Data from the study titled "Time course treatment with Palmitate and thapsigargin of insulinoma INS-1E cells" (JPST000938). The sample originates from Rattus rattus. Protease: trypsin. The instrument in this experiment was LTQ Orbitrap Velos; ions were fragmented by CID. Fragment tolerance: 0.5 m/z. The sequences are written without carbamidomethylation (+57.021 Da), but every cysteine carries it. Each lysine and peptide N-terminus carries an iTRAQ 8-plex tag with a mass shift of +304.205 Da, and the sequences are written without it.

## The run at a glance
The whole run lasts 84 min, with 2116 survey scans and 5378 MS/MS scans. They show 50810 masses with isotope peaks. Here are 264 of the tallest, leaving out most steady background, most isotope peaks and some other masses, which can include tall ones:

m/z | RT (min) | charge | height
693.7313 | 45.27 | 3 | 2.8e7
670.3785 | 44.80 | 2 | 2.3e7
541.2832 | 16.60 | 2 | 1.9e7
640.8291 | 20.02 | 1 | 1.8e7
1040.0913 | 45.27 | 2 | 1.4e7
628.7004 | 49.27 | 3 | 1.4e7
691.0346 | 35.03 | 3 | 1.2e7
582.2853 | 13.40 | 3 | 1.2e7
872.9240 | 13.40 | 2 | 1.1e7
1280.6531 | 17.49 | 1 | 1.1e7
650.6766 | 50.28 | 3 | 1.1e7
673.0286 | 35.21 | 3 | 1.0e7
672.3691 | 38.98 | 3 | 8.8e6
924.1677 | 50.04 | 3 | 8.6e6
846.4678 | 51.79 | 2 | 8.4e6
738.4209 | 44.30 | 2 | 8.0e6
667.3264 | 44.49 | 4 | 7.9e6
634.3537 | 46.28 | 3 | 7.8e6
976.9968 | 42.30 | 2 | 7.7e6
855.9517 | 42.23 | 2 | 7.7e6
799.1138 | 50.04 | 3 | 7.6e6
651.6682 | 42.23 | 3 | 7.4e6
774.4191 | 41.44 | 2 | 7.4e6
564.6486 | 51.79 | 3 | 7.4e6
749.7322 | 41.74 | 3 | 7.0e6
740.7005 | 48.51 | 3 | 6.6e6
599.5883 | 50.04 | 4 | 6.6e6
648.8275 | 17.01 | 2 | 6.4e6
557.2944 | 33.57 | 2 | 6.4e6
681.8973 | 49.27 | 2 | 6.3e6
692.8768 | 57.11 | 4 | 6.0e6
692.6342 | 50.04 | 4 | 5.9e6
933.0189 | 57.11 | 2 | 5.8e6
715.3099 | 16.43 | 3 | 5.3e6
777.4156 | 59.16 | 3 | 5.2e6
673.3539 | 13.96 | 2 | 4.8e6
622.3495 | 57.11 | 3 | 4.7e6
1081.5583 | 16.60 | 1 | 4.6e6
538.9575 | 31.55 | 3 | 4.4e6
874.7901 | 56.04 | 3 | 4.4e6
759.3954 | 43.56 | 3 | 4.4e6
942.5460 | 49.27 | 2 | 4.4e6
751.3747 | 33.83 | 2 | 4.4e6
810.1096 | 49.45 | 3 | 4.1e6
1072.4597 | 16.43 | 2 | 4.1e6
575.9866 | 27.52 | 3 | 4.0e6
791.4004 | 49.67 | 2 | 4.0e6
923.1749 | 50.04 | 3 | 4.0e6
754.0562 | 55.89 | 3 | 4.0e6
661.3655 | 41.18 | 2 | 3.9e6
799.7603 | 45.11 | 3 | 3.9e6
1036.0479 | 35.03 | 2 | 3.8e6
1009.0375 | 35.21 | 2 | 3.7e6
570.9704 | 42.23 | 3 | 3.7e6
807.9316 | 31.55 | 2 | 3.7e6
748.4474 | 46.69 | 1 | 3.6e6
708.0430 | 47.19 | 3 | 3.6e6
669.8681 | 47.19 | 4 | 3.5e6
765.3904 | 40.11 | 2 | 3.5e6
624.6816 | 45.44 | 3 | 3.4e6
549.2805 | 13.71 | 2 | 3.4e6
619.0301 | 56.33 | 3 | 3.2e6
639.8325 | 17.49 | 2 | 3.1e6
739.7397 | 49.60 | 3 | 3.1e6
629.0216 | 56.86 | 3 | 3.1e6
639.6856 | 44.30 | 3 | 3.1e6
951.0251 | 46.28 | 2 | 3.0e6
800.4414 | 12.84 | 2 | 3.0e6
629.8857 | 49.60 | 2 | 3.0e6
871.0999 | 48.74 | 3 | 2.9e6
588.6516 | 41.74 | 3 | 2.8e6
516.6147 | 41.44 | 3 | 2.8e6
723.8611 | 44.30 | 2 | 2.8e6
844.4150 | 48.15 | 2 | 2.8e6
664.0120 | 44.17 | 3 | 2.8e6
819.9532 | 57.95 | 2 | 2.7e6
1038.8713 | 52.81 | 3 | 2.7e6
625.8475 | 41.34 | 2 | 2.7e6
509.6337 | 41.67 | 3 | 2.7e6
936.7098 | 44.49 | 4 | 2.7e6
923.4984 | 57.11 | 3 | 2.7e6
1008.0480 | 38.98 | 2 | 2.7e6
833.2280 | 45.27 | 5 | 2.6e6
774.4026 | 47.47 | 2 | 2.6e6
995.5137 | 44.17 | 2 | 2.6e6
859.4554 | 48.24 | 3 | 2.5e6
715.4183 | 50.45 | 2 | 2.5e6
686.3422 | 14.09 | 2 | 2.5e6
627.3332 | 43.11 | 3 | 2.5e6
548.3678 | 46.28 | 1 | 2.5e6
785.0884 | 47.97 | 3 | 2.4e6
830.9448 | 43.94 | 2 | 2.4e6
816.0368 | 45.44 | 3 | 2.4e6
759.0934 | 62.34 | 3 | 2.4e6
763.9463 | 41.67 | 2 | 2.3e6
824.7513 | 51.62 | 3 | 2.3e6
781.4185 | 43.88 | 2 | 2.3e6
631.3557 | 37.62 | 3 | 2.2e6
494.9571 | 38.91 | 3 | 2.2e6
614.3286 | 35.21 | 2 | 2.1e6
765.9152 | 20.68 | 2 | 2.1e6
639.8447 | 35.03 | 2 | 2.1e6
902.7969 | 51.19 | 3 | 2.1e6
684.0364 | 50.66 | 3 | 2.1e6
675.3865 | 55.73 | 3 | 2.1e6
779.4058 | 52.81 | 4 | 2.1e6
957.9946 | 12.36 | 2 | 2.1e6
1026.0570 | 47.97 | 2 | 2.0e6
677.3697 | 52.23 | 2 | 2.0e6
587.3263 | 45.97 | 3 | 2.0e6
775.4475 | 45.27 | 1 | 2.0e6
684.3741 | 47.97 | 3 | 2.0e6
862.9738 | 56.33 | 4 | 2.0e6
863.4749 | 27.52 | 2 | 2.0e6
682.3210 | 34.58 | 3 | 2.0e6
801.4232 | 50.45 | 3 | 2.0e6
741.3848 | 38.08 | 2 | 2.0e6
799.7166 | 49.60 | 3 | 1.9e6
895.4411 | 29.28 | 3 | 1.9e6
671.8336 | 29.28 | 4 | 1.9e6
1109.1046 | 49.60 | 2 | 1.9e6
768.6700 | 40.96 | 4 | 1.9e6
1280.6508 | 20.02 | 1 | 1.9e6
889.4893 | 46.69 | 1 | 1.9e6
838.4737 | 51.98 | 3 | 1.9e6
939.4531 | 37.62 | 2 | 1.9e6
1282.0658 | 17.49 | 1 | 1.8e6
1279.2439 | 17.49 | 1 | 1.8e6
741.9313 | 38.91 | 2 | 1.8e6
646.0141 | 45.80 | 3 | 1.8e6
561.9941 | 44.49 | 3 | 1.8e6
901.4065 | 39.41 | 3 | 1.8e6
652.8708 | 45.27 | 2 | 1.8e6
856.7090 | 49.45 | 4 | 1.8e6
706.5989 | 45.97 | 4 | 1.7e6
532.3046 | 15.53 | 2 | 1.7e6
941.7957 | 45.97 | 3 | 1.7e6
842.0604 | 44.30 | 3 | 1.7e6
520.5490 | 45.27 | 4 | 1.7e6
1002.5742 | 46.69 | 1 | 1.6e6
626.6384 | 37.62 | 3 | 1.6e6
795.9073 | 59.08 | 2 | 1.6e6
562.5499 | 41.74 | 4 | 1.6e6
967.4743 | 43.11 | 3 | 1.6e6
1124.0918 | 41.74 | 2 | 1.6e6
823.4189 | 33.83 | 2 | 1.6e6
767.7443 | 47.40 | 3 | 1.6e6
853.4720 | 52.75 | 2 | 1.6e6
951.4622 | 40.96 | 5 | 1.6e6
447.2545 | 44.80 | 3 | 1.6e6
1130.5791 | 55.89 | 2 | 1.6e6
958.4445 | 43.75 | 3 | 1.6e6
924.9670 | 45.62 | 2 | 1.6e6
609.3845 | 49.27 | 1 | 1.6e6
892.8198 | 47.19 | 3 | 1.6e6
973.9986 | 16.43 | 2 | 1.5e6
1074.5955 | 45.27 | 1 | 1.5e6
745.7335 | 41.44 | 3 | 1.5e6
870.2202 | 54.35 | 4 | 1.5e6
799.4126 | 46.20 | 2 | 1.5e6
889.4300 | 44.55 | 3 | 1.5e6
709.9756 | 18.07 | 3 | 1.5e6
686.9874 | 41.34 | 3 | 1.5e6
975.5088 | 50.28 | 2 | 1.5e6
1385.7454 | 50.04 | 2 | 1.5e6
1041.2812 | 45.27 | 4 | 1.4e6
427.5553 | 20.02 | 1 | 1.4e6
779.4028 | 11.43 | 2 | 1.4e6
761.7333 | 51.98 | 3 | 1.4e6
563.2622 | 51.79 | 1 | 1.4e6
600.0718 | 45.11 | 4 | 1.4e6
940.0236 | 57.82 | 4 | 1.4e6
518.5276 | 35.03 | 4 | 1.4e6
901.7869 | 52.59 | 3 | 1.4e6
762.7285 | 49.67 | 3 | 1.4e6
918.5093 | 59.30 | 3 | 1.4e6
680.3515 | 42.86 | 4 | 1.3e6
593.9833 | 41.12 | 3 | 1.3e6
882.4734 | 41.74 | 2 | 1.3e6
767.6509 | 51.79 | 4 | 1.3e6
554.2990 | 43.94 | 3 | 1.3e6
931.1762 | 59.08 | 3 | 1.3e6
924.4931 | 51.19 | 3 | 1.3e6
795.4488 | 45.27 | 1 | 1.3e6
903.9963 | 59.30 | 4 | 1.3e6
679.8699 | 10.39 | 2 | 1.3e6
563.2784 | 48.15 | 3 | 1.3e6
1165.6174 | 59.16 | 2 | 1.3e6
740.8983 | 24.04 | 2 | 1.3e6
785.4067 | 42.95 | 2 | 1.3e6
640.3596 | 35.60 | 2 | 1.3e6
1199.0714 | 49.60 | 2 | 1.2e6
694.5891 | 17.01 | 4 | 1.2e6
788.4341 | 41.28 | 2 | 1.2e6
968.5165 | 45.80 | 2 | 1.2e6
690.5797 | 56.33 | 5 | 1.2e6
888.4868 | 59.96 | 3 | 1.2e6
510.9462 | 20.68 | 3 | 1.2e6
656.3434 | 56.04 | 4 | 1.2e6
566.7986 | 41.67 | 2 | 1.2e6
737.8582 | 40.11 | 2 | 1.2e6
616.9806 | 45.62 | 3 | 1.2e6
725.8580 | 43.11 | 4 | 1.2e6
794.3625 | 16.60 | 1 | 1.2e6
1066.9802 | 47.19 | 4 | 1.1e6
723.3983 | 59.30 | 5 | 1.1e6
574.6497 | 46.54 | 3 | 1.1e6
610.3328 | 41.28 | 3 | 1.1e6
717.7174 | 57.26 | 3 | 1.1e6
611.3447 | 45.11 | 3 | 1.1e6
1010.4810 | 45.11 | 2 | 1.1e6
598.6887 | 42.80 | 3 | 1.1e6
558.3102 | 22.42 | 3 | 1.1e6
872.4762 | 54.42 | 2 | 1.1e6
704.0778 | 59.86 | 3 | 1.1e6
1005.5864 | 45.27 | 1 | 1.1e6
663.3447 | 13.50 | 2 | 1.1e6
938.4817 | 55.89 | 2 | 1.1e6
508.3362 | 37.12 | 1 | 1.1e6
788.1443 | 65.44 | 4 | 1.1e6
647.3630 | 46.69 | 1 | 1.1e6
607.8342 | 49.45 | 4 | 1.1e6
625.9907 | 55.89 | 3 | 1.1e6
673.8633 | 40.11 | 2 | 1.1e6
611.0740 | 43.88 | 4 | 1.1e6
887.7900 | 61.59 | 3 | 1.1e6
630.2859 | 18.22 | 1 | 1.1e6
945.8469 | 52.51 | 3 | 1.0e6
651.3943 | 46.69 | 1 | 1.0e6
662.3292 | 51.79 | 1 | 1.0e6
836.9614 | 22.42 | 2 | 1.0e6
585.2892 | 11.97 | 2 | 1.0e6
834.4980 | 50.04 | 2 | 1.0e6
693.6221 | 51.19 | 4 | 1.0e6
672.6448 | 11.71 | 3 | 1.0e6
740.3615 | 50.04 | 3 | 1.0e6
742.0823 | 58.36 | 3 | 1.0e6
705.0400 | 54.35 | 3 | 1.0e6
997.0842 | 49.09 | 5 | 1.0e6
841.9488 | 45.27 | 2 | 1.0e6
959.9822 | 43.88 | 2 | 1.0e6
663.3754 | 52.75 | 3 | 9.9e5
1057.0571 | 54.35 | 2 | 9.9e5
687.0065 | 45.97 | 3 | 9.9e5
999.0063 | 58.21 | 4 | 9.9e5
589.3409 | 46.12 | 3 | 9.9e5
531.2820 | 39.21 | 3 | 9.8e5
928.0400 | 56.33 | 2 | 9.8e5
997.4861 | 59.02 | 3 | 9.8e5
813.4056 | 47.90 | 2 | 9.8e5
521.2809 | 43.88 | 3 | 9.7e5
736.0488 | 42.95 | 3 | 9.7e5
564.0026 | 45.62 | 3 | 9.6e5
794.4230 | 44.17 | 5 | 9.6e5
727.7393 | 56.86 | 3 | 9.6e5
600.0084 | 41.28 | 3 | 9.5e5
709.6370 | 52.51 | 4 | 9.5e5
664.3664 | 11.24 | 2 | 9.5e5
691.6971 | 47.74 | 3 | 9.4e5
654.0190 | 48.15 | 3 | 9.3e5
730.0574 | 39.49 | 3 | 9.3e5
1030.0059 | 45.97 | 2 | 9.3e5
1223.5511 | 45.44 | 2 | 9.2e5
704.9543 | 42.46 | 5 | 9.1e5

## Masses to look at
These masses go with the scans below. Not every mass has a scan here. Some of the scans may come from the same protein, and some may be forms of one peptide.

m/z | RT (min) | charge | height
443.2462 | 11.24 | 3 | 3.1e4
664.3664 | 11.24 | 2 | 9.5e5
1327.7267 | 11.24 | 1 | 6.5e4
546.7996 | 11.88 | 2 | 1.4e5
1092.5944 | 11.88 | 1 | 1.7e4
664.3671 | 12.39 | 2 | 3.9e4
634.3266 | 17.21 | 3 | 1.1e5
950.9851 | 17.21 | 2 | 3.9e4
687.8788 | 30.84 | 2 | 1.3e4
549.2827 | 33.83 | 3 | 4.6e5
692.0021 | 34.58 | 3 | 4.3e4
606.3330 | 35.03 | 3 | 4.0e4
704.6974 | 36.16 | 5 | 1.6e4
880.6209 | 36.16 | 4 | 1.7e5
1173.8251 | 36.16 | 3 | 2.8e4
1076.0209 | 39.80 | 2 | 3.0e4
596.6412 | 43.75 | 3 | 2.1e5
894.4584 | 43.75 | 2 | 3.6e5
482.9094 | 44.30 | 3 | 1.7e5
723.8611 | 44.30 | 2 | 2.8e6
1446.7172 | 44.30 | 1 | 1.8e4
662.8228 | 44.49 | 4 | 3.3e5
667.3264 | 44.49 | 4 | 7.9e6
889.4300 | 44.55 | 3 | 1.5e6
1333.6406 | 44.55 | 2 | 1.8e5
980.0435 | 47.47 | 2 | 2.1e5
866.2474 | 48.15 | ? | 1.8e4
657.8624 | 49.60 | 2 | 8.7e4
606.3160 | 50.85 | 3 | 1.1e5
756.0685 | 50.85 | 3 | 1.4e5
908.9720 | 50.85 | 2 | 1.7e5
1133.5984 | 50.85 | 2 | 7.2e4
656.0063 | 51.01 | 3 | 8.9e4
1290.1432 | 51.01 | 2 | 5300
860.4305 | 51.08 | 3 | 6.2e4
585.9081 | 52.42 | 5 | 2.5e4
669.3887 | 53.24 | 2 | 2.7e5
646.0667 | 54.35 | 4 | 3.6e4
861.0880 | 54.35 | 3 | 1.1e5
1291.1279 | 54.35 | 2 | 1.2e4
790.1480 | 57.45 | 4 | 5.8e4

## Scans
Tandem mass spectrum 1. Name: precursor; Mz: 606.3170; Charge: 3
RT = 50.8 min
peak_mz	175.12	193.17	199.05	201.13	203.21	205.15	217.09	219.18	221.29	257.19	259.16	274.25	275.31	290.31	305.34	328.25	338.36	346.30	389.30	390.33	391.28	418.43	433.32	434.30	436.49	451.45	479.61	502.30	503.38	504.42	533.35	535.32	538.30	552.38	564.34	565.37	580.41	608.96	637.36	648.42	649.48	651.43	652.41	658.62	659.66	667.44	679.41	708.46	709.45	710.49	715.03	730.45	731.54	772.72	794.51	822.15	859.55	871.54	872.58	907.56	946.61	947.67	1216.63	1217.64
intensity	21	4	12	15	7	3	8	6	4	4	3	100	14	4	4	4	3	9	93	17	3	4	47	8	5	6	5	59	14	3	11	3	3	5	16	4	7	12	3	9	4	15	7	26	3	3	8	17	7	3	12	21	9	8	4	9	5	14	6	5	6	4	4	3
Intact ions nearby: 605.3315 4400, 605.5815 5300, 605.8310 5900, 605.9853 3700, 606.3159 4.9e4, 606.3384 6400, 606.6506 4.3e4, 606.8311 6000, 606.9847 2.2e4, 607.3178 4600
Peptide call: QFAGYSEEVLDVR, very strong
From: Transducin beta-like protein 3 (Tbl3, Q5U2W5, Rattus norvegicus)
Peak annotations: y1 175.12 | y2-NH3 257.19 | y2 274.25 | y3 389.30 | y3 13C 390.33 | b1 433.32 | b1 13C 434.30 | y4 502.30 | y4 13C 503.38 | b7-H2O++ 535.32 | a2 552.38 | b2 580.41 | b8++ 608.96 | b3 651.43 | b3 13C 652.41 | b9++ 658.62 | b4 708.46 | b4 13C 709.45 | b10++ 715.03 | y6 730.45 | y6 13C 731.54 | b12++ 822.15 | y7 859.55 | b5 871.54 | b5 13C 872.58 | y8 946.61 | y8 13C 947.67 | b8 1216.63 | b8 13C 1217.64

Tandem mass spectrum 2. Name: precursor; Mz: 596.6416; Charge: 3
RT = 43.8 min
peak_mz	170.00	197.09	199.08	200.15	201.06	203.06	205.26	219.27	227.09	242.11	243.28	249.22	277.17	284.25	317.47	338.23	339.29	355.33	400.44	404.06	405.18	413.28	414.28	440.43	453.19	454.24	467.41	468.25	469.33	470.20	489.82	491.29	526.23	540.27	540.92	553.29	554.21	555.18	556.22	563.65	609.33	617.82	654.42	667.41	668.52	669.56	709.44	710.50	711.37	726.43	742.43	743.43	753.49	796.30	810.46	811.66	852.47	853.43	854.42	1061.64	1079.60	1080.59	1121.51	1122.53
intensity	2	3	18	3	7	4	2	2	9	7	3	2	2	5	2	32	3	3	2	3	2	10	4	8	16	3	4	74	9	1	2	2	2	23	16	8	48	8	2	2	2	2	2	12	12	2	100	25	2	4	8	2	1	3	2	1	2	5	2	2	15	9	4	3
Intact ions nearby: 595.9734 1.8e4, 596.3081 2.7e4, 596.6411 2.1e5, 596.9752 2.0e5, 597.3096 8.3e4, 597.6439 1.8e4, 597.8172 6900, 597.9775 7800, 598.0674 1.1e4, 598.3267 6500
Peptide call: YIQPEGEITDYR, very strong
From: Interferon stimulated exonuclease gene 20 (Isg20, A0A0G2KA38, Rattus norvegicus)
Peak annotations: y3++ 227.09 | y2 338.23 | a1 440.43 | y3 453.19 | y3 13C 454.24 | b1 468.25 | b1 13C 469.33 | y9++ 540.27 | a2 553.29 | y4 554.21 | y4 13C 555.18 | b8++ 617.82 | y5 667.41 | b3 709.44 | b3 13C 710.50 | y6 796.30 | y7 853.43 | y7 13C 854.42 | y9 1079.60 | y9 13C 1080.59 | b7 1121.51 | b7 13C 1122.53

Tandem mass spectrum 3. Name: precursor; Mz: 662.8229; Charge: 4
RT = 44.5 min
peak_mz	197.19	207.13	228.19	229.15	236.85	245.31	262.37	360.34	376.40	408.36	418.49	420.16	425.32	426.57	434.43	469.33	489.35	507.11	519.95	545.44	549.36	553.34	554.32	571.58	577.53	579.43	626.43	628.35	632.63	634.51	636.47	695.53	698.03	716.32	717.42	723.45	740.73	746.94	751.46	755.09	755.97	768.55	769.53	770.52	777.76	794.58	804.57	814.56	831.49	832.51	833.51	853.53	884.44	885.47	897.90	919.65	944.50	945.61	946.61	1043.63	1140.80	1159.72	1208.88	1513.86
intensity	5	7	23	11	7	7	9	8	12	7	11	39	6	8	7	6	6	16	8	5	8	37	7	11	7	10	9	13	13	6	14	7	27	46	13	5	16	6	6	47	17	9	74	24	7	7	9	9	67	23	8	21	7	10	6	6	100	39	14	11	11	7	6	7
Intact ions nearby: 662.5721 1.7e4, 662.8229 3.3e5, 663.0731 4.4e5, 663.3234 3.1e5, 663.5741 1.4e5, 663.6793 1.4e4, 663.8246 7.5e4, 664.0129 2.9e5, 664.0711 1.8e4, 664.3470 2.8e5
Peptide call: unknown

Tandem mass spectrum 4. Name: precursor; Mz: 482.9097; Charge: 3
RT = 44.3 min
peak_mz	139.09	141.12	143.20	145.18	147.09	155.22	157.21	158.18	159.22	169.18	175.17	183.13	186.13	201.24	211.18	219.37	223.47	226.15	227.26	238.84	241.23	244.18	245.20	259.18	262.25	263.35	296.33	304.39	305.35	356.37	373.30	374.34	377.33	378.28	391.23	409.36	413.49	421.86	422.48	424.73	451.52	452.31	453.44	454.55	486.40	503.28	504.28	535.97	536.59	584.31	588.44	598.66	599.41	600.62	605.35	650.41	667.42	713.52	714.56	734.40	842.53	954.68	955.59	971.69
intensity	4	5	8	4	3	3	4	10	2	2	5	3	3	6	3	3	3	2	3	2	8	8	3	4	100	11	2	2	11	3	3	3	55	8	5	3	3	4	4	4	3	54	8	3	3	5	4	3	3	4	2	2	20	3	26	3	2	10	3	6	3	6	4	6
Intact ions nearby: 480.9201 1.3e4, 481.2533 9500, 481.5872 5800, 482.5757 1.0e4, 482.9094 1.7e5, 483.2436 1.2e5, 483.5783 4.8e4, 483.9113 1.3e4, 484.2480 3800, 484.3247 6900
Peptide call: FFNEEVDSR, very strong
From: Complex I assembly factor ACAD9, mitochondrial (Acad9, B1WC61, Rattus norvegicus)
Peak annotations: y1-H2O 157.21 | y1-NH3 158.18 | y1 175.17 | y4++ 238.84 | y2-H2O 244.18 | y2 262.25 | y3 377.33 | y3 13C 378.28 | y7++ 424.73 | b1 452.31 | b1 13C 453.44 | b2 599.41 | y5 605.35 | b3 713.52 | b3 13C 714.56 | y6 734.40 | b4 842.53 | b5 971.69

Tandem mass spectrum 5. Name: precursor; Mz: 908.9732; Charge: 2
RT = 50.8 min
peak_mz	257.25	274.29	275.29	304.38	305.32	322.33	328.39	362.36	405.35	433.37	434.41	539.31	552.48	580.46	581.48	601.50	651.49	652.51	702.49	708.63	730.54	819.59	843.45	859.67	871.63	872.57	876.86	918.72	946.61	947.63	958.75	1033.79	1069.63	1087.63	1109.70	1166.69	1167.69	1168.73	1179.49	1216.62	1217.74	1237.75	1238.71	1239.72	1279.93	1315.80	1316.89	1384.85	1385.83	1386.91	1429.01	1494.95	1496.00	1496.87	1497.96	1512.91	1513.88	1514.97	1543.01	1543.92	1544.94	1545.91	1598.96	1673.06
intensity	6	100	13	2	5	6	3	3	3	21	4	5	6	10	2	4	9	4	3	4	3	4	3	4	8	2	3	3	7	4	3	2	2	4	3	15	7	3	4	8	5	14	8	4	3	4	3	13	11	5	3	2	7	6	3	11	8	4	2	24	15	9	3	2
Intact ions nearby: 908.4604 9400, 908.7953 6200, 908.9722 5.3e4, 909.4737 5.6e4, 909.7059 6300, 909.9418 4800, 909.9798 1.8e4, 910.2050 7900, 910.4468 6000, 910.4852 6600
The same neutral mass as scan 1, at another charge and at about the same time. Recurring here: that scan's b3, b4, b5, b8, y2, y6, y7 and y8.
Peptide call: QFAGYSEEVLDVR, very strong
From: Transducin beta-like protein 3 (Tbl3, Q5U2W5, Rattus norvegicus)
Peak annotations: y2-NH3 257.25 | y2 274.29 | a1 405.35 | b1 433.37 | b1 13C 434.41 | a2 552.48 | b2 580.46 | b2 13C 581.48 | y5 601.50 | b3 651.49 | b3 13C 652.51 | b4 708.63 | y6 730.54 | y7 859.67 | b5 871.63 | b5 13C 872.57 | y8 946.61 | y8 13C 947.63 | b6 958.75 | b7-H2O 1069.63 | b7 1087.63 | y9 1109.70 | y10 1166.69 | y10 13C 1167.69 | b8 1216.62 | b8 13C 1217.74 | y11 1237.75 | y11 13C 1238.71 | b9 1315.80 | b9 13C 1316.89 | y12 1384.85 | y12 13C 1385.83 | b11 1543.92 | b11 13C 1544.94

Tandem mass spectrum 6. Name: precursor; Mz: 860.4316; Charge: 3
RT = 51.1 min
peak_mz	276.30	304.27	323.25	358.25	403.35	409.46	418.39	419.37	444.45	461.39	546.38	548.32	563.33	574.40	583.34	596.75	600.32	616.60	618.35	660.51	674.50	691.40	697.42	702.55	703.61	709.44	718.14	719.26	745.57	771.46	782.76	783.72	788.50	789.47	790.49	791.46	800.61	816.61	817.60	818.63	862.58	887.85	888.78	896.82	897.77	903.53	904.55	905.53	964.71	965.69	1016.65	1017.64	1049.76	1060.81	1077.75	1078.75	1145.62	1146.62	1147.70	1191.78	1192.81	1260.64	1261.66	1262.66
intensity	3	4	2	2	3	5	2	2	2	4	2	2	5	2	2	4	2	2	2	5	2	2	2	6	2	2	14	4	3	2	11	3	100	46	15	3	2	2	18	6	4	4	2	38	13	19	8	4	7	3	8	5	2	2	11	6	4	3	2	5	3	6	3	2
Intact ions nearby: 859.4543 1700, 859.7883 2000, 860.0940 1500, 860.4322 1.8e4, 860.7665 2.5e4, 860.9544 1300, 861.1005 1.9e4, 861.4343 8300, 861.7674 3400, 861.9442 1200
Peptide call: RIQDFLNQDELDPQCVER, very strong
From: ATP-binding cassette sub-family C member 3 (Abcc3, O88563, Rattus norvegicus)
Peak annotations: y2 304.27 | y3 403.35 | b4++ 409.46 | b1 461.39 | y4 563.33 | b8++ 660.51 | y5 691.40 | b3 702.55 | b3 13C 703.61 | b9++ 718.14 | y6-NH3 771.46 | b10++ 782.76 | y6 788.50 | y6 13C 789.47 | b4 817.60 | b4 13C 818.63 | b12++ 896.82 | y7 903.53 | y7 13C 904.55 | b5 964.71 | b5 13C 965.69 | y8 1016.65 | y8 13C 1017.64 | b6 1077.75 | b6 13C 1078.75 | y9 1145.62 | y9 13C 1146.62 | b7 1191.78 | b7 13C 1192.81 | y10 1260.64 | y10 13C 1261.66

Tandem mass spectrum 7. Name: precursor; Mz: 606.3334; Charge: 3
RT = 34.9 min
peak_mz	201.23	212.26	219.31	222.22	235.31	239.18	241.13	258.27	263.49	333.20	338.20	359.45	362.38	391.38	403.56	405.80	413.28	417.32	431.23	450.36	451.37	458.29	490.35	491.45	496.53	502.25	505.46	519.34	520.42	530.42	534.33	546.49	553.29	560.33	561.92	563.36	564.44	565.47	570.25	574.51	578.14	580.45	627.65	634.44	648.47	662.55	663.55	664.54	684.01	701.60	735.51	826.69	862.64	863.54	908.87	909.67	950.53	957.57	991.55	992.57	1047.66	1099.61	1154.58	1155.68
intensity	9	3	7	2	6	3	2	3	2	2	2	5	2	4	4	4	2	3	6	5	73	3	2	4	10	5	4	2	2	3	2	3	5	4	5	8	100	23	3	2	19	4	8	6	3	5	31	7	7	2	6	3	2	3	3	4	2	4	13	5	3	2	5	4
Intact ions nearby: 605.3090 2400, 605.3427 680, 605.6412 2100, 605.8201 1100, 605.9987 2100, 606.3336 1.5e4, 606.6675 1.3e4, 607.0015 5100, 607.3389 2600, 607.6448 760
Peptide call: GDEEQQYVIK, very strong
From: E3 SUMO-protein ligase ZNF451 (Zfp451, A6IN95, Rattus norvegicus)
Peak annotations: b1 362.38 | y1 451.37 | b6++ 496.53 | y2-H2O 546.49 | y2 564.44 | y2 13C 565.47 | b7++ 578.14 | b8++ 627.65 | y3 663.55 | y3 13C 664.54 | b9++ 684.01 | b4 735.51 | y4 826.69 | b5 863.54 | b6 991.55 | b6 13C 992.57 | b7 1154.58 | b7 13C 1155.68

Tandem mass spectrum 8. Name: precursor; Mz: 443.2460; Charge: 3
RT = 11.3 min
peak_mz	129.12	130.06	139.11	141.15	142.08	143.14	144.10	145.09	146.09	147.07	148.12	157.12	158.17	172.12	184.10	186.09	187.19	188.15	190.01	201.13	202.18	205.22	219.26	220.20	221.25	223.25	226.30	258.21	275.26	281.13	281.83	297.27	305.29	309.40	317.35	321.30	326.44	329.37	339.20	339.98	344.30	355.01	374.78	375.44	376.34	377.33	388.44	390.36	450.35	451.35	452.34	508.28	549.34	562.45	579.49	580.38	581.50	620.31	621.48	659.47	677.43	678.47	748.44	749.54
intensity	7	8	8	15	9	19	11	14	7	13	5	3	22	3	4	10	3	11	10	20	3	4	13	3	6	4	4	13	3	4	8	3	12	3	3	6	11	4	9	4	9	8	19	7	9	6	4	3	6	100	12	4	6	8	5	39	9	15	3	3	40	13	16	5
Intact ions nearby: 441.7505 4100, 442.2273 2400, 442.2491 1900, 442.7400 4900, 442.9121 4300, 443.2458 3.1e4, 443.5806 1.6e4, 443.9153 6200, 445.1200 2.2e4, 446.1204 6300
Peptide call: EDAGAEK, strong / AEDGAEK, very weak
More than one sequence is compatible with the scan.
From: Protein unc-45 homolog A (Unc45a, Q32PZ3, Rattus norvegicus)
Peak annotations (first sequence): y3++ 326.44 | b4++ 339.20 | y4++ 355.01 | b5++ 374.78 | y5++ 390.36 | y1 451.35 | y1 13C 452.34 | b2 549.34 | y2-H2O 562.45 | y2 580.38 | y2 13C 581.50 | b3 620.31 | b3 13C 621.48 | b4 677.43 | b4 13C 678.47 | b5 748.44 | b5 13C 749.54

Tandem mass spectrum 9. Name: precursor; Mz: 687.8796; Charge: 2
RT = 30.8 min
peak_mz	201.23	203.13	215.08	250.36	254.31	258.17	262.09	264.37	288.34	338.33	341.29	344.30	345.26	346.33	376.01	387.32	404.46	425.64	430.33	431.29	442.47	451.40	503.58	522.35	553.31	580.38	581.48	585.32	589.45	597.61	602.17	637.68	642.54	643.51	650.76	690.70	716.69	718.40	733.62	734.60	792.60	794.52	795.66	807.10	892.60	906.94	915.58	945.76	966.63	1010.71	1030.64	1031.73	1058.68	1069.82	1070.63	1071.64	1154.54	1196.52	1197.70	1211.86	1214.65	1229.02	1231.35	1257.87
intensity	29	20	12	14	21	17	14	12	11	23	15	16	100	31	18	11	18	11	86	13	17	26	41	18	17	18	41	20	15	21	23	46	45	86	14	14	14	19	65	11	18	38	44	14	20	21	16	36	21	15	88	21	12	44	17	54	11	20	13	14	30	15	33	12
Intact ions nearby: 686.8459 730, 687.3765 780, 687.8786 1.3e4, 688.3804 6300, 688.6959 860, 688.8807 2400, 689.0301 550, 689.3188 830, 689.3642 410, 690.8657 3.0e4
Peptide call: none found

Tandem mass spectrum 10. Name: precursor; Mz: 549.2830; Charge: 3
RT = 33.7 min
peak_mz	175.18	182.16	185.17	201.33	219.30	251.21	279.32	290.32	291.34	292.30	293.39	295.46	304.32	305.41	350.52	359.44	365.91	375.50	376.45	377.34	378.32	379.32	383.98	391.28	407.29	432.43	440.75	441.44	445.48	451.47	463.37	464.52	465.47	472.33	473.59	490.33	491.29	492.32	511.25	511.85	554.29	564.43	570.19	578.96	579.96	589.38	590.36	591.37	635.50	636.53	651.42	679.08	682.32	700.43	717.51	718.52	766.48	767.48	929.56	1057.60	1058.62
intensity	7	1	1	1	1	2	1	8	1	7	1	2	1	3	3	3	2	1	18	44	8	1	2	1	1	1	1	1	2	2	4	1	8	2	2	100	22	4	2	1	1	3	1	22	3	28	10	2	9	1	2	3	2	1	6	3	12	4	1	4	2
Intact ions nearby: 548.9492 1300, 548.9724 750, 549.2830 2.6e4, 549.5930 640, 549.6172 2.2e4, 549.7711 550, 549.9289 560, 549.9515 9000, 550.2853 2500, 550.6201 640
Peptide call: ASTSDYQVISDR, very strong
From: Nucleoporin NUP35 (Nup35, Q68FY1, Rattus norvegicus)
Peak annotations: y1 175.18 | y2 290.32 | y6++ 359.44 | b1 376.45 | y3 377.34 | y3 13C 378.32 | b2 463.37 | b2 13C 464.52 | b6++ 465.47 | y4-H2O 472.33 | y4 490.33 | y4 13C 491.29 | b3 564.43 | b8++ 578.96 | y5 589.38 | y5 13C 590.36 | b9++ 635.50 | b4 651.42 | b10++ 679.08 | y6 717.51 | y6 13C 718.52 | b5 766.48 | b5 13C 767.48 | b6 929.56 | b7 1057.60 | b7 13C 1058.62

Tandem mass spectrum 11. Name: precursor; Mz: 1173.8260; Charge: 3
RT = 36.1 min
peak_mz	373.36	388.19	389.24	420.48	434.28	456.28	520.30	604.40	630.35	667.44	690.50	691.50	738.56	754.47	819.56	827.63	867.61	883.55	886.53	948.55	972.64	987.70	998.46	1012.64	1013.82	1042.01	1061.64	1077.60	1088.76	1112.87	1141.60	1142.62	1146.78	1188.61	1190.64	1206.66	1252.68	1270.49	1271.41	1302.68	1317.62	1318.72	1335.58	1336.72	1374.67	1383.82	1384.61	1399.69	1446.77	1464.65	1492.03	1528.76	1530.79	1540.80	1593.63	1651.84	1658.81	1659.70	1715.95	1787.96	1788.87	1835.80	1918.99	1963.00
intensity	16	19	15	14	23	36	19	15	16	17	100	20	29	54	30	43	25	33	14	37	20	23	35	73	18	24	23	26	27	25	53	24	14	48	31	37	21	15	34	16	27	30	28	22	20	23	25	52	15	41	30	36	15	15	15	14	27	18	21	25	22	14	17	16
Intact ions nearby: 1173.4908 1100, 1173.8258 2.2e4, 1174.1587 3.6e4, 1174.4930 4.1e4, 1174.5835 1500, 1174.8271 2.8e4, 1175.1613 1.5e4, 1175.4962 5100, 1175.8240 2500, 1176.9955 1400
Peptide call: TRQHCTEEEEEEEEEEEEESFM[+15.9949]TPR, very strong
From: Protein phosphatase 4, regulatory subunit 2 (Ppp4r2, D4A8H5, Rattus norvegicus)
Peak annotations: y3 373.36 | y4 520.30 | y5 667.44 | b3 690.50 | b3 13C 691.50 | b9++ 738.56 | y6 754.47 | b4 827.63 | b11++ 867.61 | y7 883.55 | b5 or b13-H2O++ 987.70 | y8 1012.64 | y8 13C 1013.82 | b6 1088.76 | y9 1141.60 | y9 13C 1142.62 | y10-H2O 1252.68 | b19-H2O++ 1374.67 | b19++ 1383.82 | y11 1399.69 | y12 1528.76 | b11-H2O 1715.95

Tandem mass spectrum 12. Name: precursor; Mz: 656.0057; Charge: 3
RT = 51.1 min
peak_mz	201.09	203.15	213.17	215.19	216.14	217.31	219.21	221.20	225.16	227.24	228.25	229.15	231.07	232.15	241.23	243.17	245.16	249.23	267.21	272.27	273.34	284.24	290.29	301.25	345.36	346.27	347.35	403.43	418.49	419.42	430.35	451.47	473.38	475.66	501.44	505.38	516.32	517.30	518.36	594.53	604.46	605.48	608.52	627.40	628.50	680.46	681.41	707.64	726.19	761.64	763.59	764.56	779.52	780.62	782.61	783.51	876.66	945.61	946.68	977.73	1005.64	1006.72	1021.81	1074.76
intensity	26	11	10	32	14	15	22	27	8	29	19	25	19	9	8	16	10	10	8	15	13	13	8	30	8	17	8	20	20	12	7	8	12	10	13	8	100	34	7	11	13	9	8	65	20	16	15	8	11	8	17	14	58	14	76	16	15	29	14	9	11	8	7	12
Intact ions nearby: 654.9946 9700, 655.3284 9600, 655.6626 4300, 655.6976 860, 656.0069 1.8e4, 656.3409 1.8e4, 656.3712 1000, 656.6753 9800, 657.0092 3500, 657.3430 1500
Peptide call: no confident match

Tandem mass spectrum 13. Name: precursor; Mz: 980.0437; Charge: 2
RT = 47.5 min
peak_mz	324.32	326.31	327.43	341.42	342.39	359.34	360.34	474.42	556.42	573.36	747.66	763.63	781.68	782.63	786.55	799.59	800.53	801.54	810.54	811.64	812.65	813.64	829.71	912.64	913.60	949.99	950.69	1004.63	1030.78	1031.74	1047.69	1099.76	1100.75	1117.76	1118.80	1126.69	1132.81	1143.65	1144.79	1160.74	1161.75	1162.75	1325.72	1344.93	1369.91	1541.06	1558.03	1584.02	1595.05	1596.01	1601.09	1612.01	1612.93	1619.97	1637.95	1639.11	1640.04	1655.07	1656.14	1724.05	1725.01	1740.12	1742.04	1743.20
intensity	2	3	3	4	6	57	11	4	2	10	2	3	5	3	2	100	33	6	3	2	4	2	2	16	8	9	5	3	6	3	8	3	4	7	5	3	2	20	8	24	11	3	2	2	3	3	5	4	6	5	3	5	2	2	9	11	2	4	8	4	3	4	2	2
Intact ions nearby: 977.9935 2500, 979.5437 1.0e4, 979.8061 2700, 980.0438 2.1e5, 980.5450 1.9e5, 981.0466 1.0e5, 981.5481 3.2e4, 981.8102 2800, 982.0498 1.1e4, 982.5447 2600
Peptide call: not identified

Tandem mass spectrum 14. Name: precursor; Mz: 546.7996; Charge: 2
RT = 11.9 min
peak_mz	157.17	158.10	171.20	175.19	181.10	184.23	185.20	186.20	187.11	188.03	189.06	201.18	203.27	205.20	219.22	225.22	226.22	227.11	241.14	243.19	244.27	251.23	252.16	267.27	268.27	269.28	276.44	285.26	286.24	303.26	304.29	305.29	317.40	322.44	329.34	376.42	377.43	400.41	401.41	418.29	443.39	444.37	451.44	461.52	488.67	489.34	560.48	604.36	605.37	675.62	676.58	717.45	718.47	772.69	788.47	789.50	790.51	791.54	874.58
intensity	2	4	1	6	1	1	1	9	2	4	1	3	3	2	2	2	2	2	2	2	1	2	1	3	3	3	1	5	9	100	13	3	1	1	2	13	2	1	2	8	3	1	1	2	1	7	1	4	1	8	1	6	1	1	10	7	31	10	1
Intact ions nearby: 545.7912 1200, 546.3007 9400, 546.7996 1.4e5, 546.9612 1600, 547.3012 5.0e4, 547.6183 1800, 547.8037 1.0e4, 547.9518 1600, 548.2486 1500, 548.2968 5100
Peptide call: AIADDQR, very strong
From: Ubiquitin conjugation factor E4 (Ube4b, A0A8I6GAW9, Rattus norvegicus)
Peak annotations: y1-H2O 157.17 | y1-NH3 158.10 | y1 175.19 | y4++ 267.27 | y2-H2O 285.26 | y2-NH3 286.24 | y2 303.26 | b1 376.42 | b1 13C 377.43 | y3 418.29 | b2 489.34 | y5 604.36 | y5 13C 605.37 | b4 675.62 | b4 13C 676.58 | y6 717.45 | y6 13C 718.47 | b5 790.51 | b5 13C 791.54

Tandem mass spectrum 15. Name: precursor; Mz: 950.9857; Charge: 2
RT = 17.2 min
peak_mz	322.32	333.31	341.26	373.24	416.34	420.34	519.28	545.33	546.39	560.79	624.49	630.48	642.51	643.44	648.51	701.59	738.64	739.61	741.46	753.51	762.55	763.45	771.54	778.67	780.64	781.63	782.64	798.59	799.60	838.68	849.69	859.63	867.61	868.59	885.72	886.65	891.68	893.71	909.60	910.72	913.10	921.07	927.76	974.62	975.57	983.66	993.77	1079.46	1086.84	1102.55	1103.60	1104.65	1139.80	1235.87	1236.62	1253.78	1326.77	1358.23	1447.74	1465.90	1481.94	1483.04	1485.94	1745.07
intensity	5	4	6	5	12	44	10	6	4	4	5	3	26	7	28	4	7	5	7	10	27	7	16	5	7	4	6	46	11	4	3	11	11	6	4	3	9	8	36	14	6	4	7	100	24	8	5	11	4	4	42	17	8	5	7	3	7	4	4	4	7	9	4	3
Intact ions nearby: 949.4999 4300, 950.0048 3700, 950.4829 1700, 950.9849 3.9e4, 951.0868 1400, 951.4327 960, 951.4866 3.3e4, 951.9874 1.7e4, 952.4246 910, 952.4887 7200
Peptide call: DVENPDEPREGIAR, very strong
From: Rab3 GTPase-activating protein non-catalytic subunit (Rab3gap2, Q5U1Z0, Rattus norvegicus)
Peak annotations: y3-H2O 341.26 | y4 416.34 | b1 420.34 | b2 519.28 | y5 545.33 | b3-H2O 630.48 | b3 648.51 | y6 701.59 | y13++ 741.46 | b4 762.55 | b4 13C 763.45 | y7-H2O 780.64 | y7 798.59 | y7 13C 799.60 | b5 859.63 | y8-H2O 909.60 | y8-H2O 13C 910.72 | y8 927.76 | b6 974.62 | b6 13C 975.57 | b7 1103.60 | b7 13C 1104.65 | y10 1139.80 | y11-H2O 1235.87 | y11-NH3 1236.62 | y11 1253.78 | y13 1481.94 | b10 1485.94

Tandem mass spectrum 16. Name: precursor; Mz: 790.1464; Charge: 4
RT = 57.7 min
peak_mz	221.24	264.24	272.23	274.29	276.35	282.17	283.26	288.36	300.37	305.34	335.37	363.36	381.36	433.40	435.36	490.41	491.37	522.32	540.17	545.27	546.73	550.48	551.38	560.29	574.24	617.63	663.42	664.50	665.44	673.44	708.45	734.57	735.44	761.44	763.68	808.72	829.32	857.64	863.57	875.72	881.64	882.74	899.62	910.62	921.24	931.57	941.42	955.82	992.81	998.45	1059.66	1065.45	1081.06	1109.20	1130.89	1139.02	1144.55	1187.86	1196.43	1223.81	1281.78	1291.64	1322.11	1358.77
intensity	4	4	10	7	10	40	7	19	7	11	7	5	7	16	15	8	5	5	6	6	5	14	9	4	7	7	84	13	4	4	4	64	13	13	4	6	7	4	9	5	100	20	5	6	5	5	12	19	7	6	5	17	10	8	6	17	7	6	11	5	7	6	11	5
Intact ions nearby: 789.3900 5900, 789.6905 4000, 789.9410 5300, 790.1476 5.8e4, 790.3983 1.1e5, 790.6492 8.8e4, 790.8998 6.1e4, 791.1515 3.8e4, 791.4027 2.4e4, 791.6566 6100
Peptide call: QGSSGSLGSPEDSRGTAPDSVFALDFLR, very strong
From: Surfeit 6 (Surf6, Q5BJZ4, Rattus norvegicus)
Peak annotations: y2 288.36 | b1 433.40 | y3 435.36 | b2 490.41 | y4 550.48 | y5 663.42 | y6 734.57 | y6 13C 735.44 | y7-H2O 863.57 | y7 881.64 | y7 13C 882.74 | b21++ 1139.02

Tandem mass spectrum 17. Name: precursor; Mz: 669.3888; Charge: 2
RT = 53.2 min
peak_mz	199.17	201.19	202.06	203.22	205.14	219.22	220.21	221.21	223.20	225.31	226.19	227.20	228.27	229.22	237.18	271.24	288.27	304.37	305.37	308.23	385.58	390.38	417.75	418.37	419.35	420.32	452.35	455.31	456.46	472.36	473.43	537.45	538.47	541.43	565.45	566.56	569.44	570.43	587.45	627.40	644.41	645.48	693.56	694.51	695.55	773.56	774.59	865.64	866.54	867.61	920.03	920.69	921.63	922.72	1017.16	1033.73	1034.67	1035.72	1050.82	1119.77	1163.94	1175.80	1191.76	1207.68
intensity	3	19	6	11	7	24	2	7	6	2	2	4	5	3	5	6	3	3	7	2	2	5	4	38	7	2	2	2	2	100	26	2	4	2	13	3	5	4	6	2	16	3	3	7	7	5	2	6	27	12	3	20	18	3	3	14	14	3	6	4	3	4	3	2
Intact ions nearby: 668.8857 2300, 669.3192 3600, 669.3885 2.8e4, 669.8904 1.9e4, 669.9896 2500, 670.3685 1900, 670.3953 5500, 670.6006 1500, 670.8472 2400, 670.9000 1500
Peptide call: IM[+15.9949]ELGSVLR, weak
From: RCG45186 (Armh2, A6KLG0, Rattus norvegicus), if the peptide is right
Peak annotations: y2-NH3 271.24 | y2 288.27 | a1 390.38 | b1 418.37 | b1 13C 419.35 | a2 537.45 | b2 565.45 | b2 13C 566.56 | y6-NH3 627.40 | y6 644.41 | y6 13C 645.48 | b3 694.51 | y7 773.56 | y7 13C 774.59 | y8 920.69 | b7 1050.82 | b8 1163.94

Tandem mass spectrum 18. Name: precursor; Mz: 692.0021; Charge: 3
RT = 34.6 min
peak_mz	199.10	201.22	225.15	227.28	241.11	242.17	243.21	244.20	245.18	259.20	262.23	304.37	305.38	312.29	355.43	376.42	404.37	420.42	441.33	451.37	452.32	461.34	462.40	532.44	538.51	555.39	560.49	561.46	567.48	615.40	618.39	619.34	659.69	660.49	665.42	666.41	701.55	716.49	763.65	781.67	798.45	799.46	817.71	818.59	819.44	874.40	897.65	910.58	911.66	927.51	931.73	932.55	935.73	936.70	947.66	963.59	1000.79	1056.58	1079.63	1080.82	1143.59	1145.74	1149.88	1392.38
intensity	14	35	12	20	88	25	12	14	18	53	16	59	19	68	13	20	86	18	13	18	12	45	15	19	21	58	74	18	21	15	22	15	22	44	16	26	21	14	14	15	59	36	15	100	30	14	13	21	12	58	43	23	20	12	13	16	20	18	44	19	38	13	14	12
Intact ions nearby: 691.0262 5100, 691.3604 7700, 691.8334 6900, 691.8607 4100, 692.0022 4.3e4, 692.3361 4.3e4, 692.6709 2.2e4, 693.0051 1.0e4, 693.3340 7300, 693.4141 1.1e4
Peptide call: VGVEELSEEDQNEHR, very strong
From: Sodium/hydrogen exchanger (Slc9a7, A0ABK0LXD6, Rattus norvegicus)
Peak annotations: y2 312.29 | a1 376.42 | b1 404.37 | y3 441.33 | b2 461.34 | b2 13C 462.40 | a3 532.44 | y4 555.39 | b3 560.49 | b3 13C 561.46 | y5-H2O 665.42 | y5-NH3 666.41 | y6 798.45 | y6 13C 799.46 | b12++ 817.71 | b5 818.59 | b5 13C 819.44 | y7 927.51 | b6 931.73 | b6 13C 932.55 | y8 1056.58 | y9 1143.59

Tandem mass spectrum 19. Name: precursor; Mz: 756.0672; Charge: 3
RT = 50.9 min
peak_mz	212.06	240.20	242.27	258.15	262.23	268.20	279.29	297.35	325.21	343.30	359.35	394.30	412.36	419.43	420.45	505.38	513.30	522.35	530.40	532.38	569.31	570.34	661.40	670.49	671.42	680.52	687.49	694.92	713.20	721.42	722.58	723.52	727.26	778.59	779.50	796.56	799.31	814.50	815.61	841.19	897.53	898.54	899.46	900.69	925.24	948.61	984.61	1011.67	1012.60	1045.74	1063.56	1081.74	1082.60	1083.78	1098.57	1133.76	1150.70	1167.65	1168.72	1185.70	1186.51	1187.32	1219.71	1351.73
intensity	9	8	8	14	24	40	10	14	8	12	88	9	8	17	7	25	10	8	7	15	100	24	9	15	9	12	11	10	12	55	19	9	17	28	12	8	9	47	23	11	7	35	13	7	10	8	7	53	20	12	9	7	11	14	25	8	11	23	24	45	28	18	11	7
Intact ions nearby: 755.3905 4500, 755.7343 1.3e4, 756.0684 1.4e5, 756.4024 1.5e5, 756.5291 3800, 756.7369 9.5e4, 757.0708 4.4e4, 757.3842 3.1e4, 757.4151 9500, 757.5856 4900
Peptide call: SIYDDISSPGLGSTPLPSR, very strong
From: Nucleoporin NUP35 (Nup35, Q68FY1, Rattus norvegicus)
Peak annotations: y2 262.23 | y3 359.35 | b2 505.38 | y11-H2O++ 532.38 | y5 569.31 | y5 13C 570.34 | b10-H2O++ 661.40 | y6 670.49 | y6 13C 671.42 | b11++ 727.26 | y8-H2O 796.56 | y8 814.50 | y8 13C 815.61 | b5 898.54 | b5 13C 899.46 | y10 984.61 | b6 1011.67 | b6 13C 1012.60 | y11 1081.74 | b7 1098.57 | y12-H2O 1150.70 | b8-H2O 1167.65 | y12 1168.72 | b8 1185.70 | b8 13C 1186.51 | y14-NH3 1351.73

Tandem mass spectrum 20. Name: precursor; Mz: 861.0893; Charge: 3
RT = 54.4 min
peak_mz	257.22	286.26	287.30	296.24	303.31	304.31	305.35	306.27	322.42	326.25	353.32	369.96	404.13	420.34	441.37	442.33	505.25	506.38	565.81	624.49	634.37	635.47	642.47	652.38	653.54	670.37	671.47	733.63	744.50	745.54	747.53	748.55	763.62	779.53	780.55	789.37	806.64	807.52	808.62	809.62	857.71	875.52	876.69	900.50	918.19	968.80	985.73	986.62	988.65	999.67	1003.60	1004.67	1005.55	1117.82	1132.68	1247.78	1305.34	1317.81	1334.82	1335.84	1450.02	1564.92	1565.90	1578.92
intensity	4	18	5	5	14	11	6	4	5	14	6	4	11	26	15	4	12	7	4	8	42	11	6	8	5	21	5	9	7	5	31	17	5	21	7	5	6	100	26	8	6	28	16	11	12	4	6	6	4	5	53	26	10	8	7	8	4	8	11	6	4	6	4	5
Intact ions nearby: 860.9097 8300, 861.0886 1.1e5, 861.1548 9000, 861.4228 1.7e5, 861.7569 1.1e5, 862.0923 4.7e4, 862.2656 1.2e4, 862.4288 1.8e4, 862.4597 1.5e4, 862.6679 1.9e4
Peptide call: DSYHPLDDW[+31.9898]IQQIETTQR, strong
From: Dystonin (Dst, A0A8I5ZQD4, Rattus norvegicus)
Peak annotations: y2-NH3 286.26 | y2 303.31 | y3 or b4++ 404.13 | b1 420.34 | y4 505.25 | b8++ 624.49 | y5 634.37 | y5 13C 635.47 | a3 642.47 | b3-H2O 652.38 | b3 670.37 | b3 13C 671.47 | b9++ 733.63 | y6 747.53 | y6 13C 748.55 | a4 779.53 | b4-H2O 789.37 | b4 807.52 | b4 13C 808.62 | y7 875.52 | y7 13C 876.69 | b12++ 918.19 | y8-NH3 986.62 | b6-H2O 999.67 | y8 1003.60 | y8 13C 1004.67 | b7 1132.68 | b8 1247.78 | y10-NH3 1317.81 | y10 1334.82 | y10 13C 1335.84 | y12 1564.92 | y12 13C 1565.90 | b10 1578.92

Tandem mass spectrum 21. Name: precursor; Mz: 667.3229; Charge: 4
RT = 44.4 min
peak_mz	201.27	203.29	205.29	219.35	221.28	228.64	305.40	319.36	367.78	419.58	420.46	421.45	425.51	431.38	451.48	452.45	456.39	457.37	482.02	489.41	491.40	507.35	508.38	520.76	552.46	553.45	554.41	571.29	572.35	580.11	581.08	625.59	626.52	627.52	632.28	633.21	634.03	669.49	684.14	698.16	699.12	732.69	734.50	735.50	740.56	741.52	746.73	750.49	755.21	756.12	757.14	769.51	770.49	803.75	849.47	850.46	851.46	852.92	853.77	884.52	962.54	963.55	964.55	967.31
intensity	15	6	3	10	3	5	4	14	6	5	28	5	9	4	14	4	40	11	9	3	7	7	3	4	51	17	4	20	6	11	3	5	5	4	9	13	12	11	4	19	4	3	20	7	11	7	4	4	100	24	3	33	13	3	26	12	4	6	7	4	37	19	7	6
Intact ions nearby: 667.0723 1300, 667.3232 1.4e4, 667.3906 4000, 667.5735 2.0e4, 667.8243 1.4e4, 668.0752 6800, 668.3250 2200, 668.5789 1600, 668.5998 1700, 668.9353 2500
Peptide call: DSFDDRGPSLNPVLDYDHGSR, very strong
From: Matrin-3 (Matr3, P43244, Rattus norvegicus)
Peak annotations: y3 319.36 | y6++ 367.78 | b1 420.46 | b1 13C 421.45 | y7++ 425.51 | y4 456.39 | y4 13C 457.37 | y8++ 482.02 | b2-H2O 489.41 | b2 507.35 | b2 13C 508.38 | y10++ 580.11 | b10++ 698.16 | y6 734.50 | y6 13C 735.50 | b11++ 755.21 | b4 769.51 | b4 13C 770.49 | b12++ 803.75 | y7 849.47 | y7 13C 850.46 | b5 884.52 | y8 962.54 | y8 13C 963.55 | b15++ 967.31

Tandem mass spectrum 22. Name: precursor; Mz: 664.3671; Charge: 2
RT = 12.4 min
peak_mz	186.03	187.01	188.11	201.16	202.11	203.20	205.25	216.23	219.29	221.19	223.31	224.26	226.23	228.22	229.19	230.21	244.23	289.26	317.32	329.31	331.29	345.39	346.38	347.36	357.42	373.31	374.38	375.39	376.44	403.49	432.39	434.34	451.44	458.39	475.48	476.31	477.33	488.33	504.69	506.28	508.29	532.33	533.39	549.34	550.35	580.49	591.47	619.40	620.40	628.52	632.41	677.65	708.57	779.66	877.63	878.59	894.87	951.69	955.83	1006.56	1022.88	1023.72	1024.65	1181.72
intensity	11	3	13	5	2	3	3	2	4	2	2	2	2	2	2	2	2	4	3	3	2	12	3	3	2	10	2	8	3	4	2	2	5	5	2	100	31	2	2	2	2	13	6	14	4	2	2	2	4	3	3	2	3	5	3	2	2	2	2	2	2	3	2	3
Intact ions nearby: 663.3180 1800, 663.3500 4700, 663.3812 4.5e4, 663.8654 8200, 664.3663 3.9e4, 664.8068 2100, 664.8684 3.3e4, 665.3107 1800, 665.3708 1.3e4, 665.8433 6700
Same neutral mass as scan 8, in a different charge state. Recurring here: that scan's b2, b3, y1 and y2.
Peptide call: EDAGAEK, strong
From: Protein unc-45 homolog A (Unc45a, Q32PZ3, Rattus norvegicus)
Peak annotations: y1 451.44 | b2-NH3 532.33 | b2-NH3 13C 533.39 | b2 549.34 | b2 13C 550.35 | y2 580.49 | b3 620.40 | y4 708.57 | y5 779.66

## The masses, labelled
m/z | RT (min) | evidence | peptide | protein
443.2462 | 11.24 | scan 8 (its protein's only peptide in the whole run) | EDAGAEK | Unc45a (rests on one peptide)
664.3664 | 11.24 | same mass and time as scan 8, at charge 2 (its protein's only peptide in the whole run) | EDAGAEK | Unc45a (rests on one peptide)
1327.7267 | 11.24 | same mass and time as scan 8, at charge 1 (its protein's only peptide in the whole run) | EDAGAEK | Unc45a (rests on one peptide)
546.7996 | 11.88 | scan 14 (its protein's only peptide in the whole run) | AIADDQR | Ube4b (rests on one peptide)
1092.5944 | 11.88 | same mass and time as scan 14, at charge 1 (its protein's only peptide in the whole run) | AIADDQR | Ube4b (rests on one peptide)
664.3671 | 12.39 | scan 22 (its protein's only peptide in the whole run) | EDAGAEK | Unc45a (rests on one peptide)
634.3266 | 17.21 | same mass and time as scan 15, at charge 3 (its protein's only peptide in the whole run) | DVENPDEPREGIAR | Rab3gap2 (rests on one peptide)
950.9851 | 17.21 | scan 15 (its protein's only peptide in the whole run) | DVENPDEPREGIAR | Rab3gap2 (rests on one peptide)
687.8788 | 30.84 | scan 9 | unassigned | -
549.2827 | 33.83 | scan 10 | ASTSDYQVISDR | Nup35
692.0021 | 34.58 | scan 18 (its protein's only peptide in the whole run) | VGVEELSEEDQNEHR | Slc9a7 (rests on one peptide)
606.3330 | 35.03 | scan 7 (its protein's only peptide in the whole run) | GDEEQQYVIK | Zfp451 (rests on one peptide)
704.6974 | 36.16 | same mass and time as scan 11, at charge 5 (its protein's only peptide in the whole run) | TRQHCTEEEEEEEEEEEEESFM[+15.9949]TPR | Ppp4r2 (rests on one peptide)
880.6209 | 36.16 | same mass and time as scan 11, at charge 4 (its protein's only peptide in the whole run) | TRQHCTEEEEEEEEEEEEESFM[+15.9949]TPR | Ppp4r2 (rests on one peptide)
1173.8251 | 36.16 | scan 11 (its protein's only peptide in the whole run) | TRQHCTEEEEEEEEEEEEESFM[+15.9949]TPR | Ppp4r2 (rests on one peptide)
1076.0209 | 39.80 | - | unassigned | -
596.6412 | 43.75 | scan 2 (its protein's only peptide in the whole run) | YIQPEGEITDYR | Isg20 (rests on one peptide)
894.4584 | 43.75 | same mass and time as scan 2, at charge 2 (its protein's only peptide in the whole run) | YIQPEGEITDYR | Isg20 (rests on one peptide)
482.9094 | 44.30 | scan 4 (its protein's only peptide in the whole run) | FFNEEVDSR | Acad9 (rests on one peptide)
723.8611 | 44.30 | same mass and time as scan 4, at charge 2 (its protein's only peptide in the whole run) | FFNEEVDSR | Acad9 (rests on one peptide)
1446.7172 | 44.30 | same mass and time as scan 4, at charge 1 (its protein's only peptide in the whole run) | FFNEEVDSR | Acad9 (rests on one peptide)
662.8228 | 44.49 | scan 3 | unassigned | -
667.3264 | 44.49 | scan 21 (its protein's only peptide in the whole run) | DSFDDRGPSLNPVLDYDHGSR | Matr3 (rests on one peptide)
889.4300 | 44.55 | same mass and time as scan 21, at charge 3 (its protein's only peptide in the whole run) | DSFDDRGPSLNPVLDYDHGSR | Matr3 (rests on one peptide)
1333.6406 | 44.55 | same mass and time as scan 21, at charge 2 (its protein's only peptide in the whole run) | DSFDDRGPSLNPVLDYDHGSR | Matr3 (rests on one peptide)
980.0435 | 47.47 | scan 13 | unassigned | -
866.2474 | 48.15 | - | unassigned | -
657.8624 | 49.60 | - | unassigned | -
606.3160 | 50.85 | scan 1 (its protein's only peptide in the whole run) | QFAGYSEEVLDVR | Tbl3 (rests on one peptide)
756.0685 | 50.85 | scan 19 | SIYDDISSPGLGSTPLPSR | Nup35
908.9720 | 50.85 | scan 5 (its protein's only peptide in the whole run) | QFAGYSEEVLDVR | Tbl3 (rests on one peptide)
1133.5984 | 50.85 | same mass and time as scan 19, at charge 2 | SIYDDISSPGLGSTPLPSR | Nup35
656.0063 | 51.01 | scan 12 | unassigned | -
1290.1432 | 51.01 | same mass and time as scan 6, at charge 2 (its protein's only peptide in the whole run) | RIQDFLNQDELDPQCVER | Abcc3 (rests on one peptide)
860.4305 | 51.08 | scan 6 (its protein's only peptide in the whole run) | RIQDFLNQDELDPQCVER | Abcc3 (rests on one peptide)
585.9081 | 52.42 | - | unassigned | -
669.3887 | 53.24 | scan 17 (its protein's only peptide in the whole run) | IM[+15.9949]ELGSVLR (uncertain) | Armh2, if the peptide is right (rests on one peptide)
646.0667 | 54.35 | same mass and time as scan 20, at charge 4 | DSYHPLDDW[+31.9898]IQQIETTQR | Dst
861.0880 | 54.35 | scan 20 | DSYHPLDDW[+31.9898]IQQIETTQR | Dst
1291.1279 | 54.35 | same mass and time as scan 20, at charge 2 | DSYHPLDDW[+31.9898]IQQIETTQR | Dst
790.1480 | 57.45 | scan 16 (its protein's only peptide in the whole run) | QGSSGSLGSPEDSRGTAPDSVFALDFLR | Surf6 (rests on one peptide)

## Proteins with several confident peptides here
- Scans 10 and 19: 2 peptides of Nucleoporin NUP35 (Nup35, Q68FY1, Rattus norvegicus). These scans cover residues 93-111 and 294-305 of its 325 residues.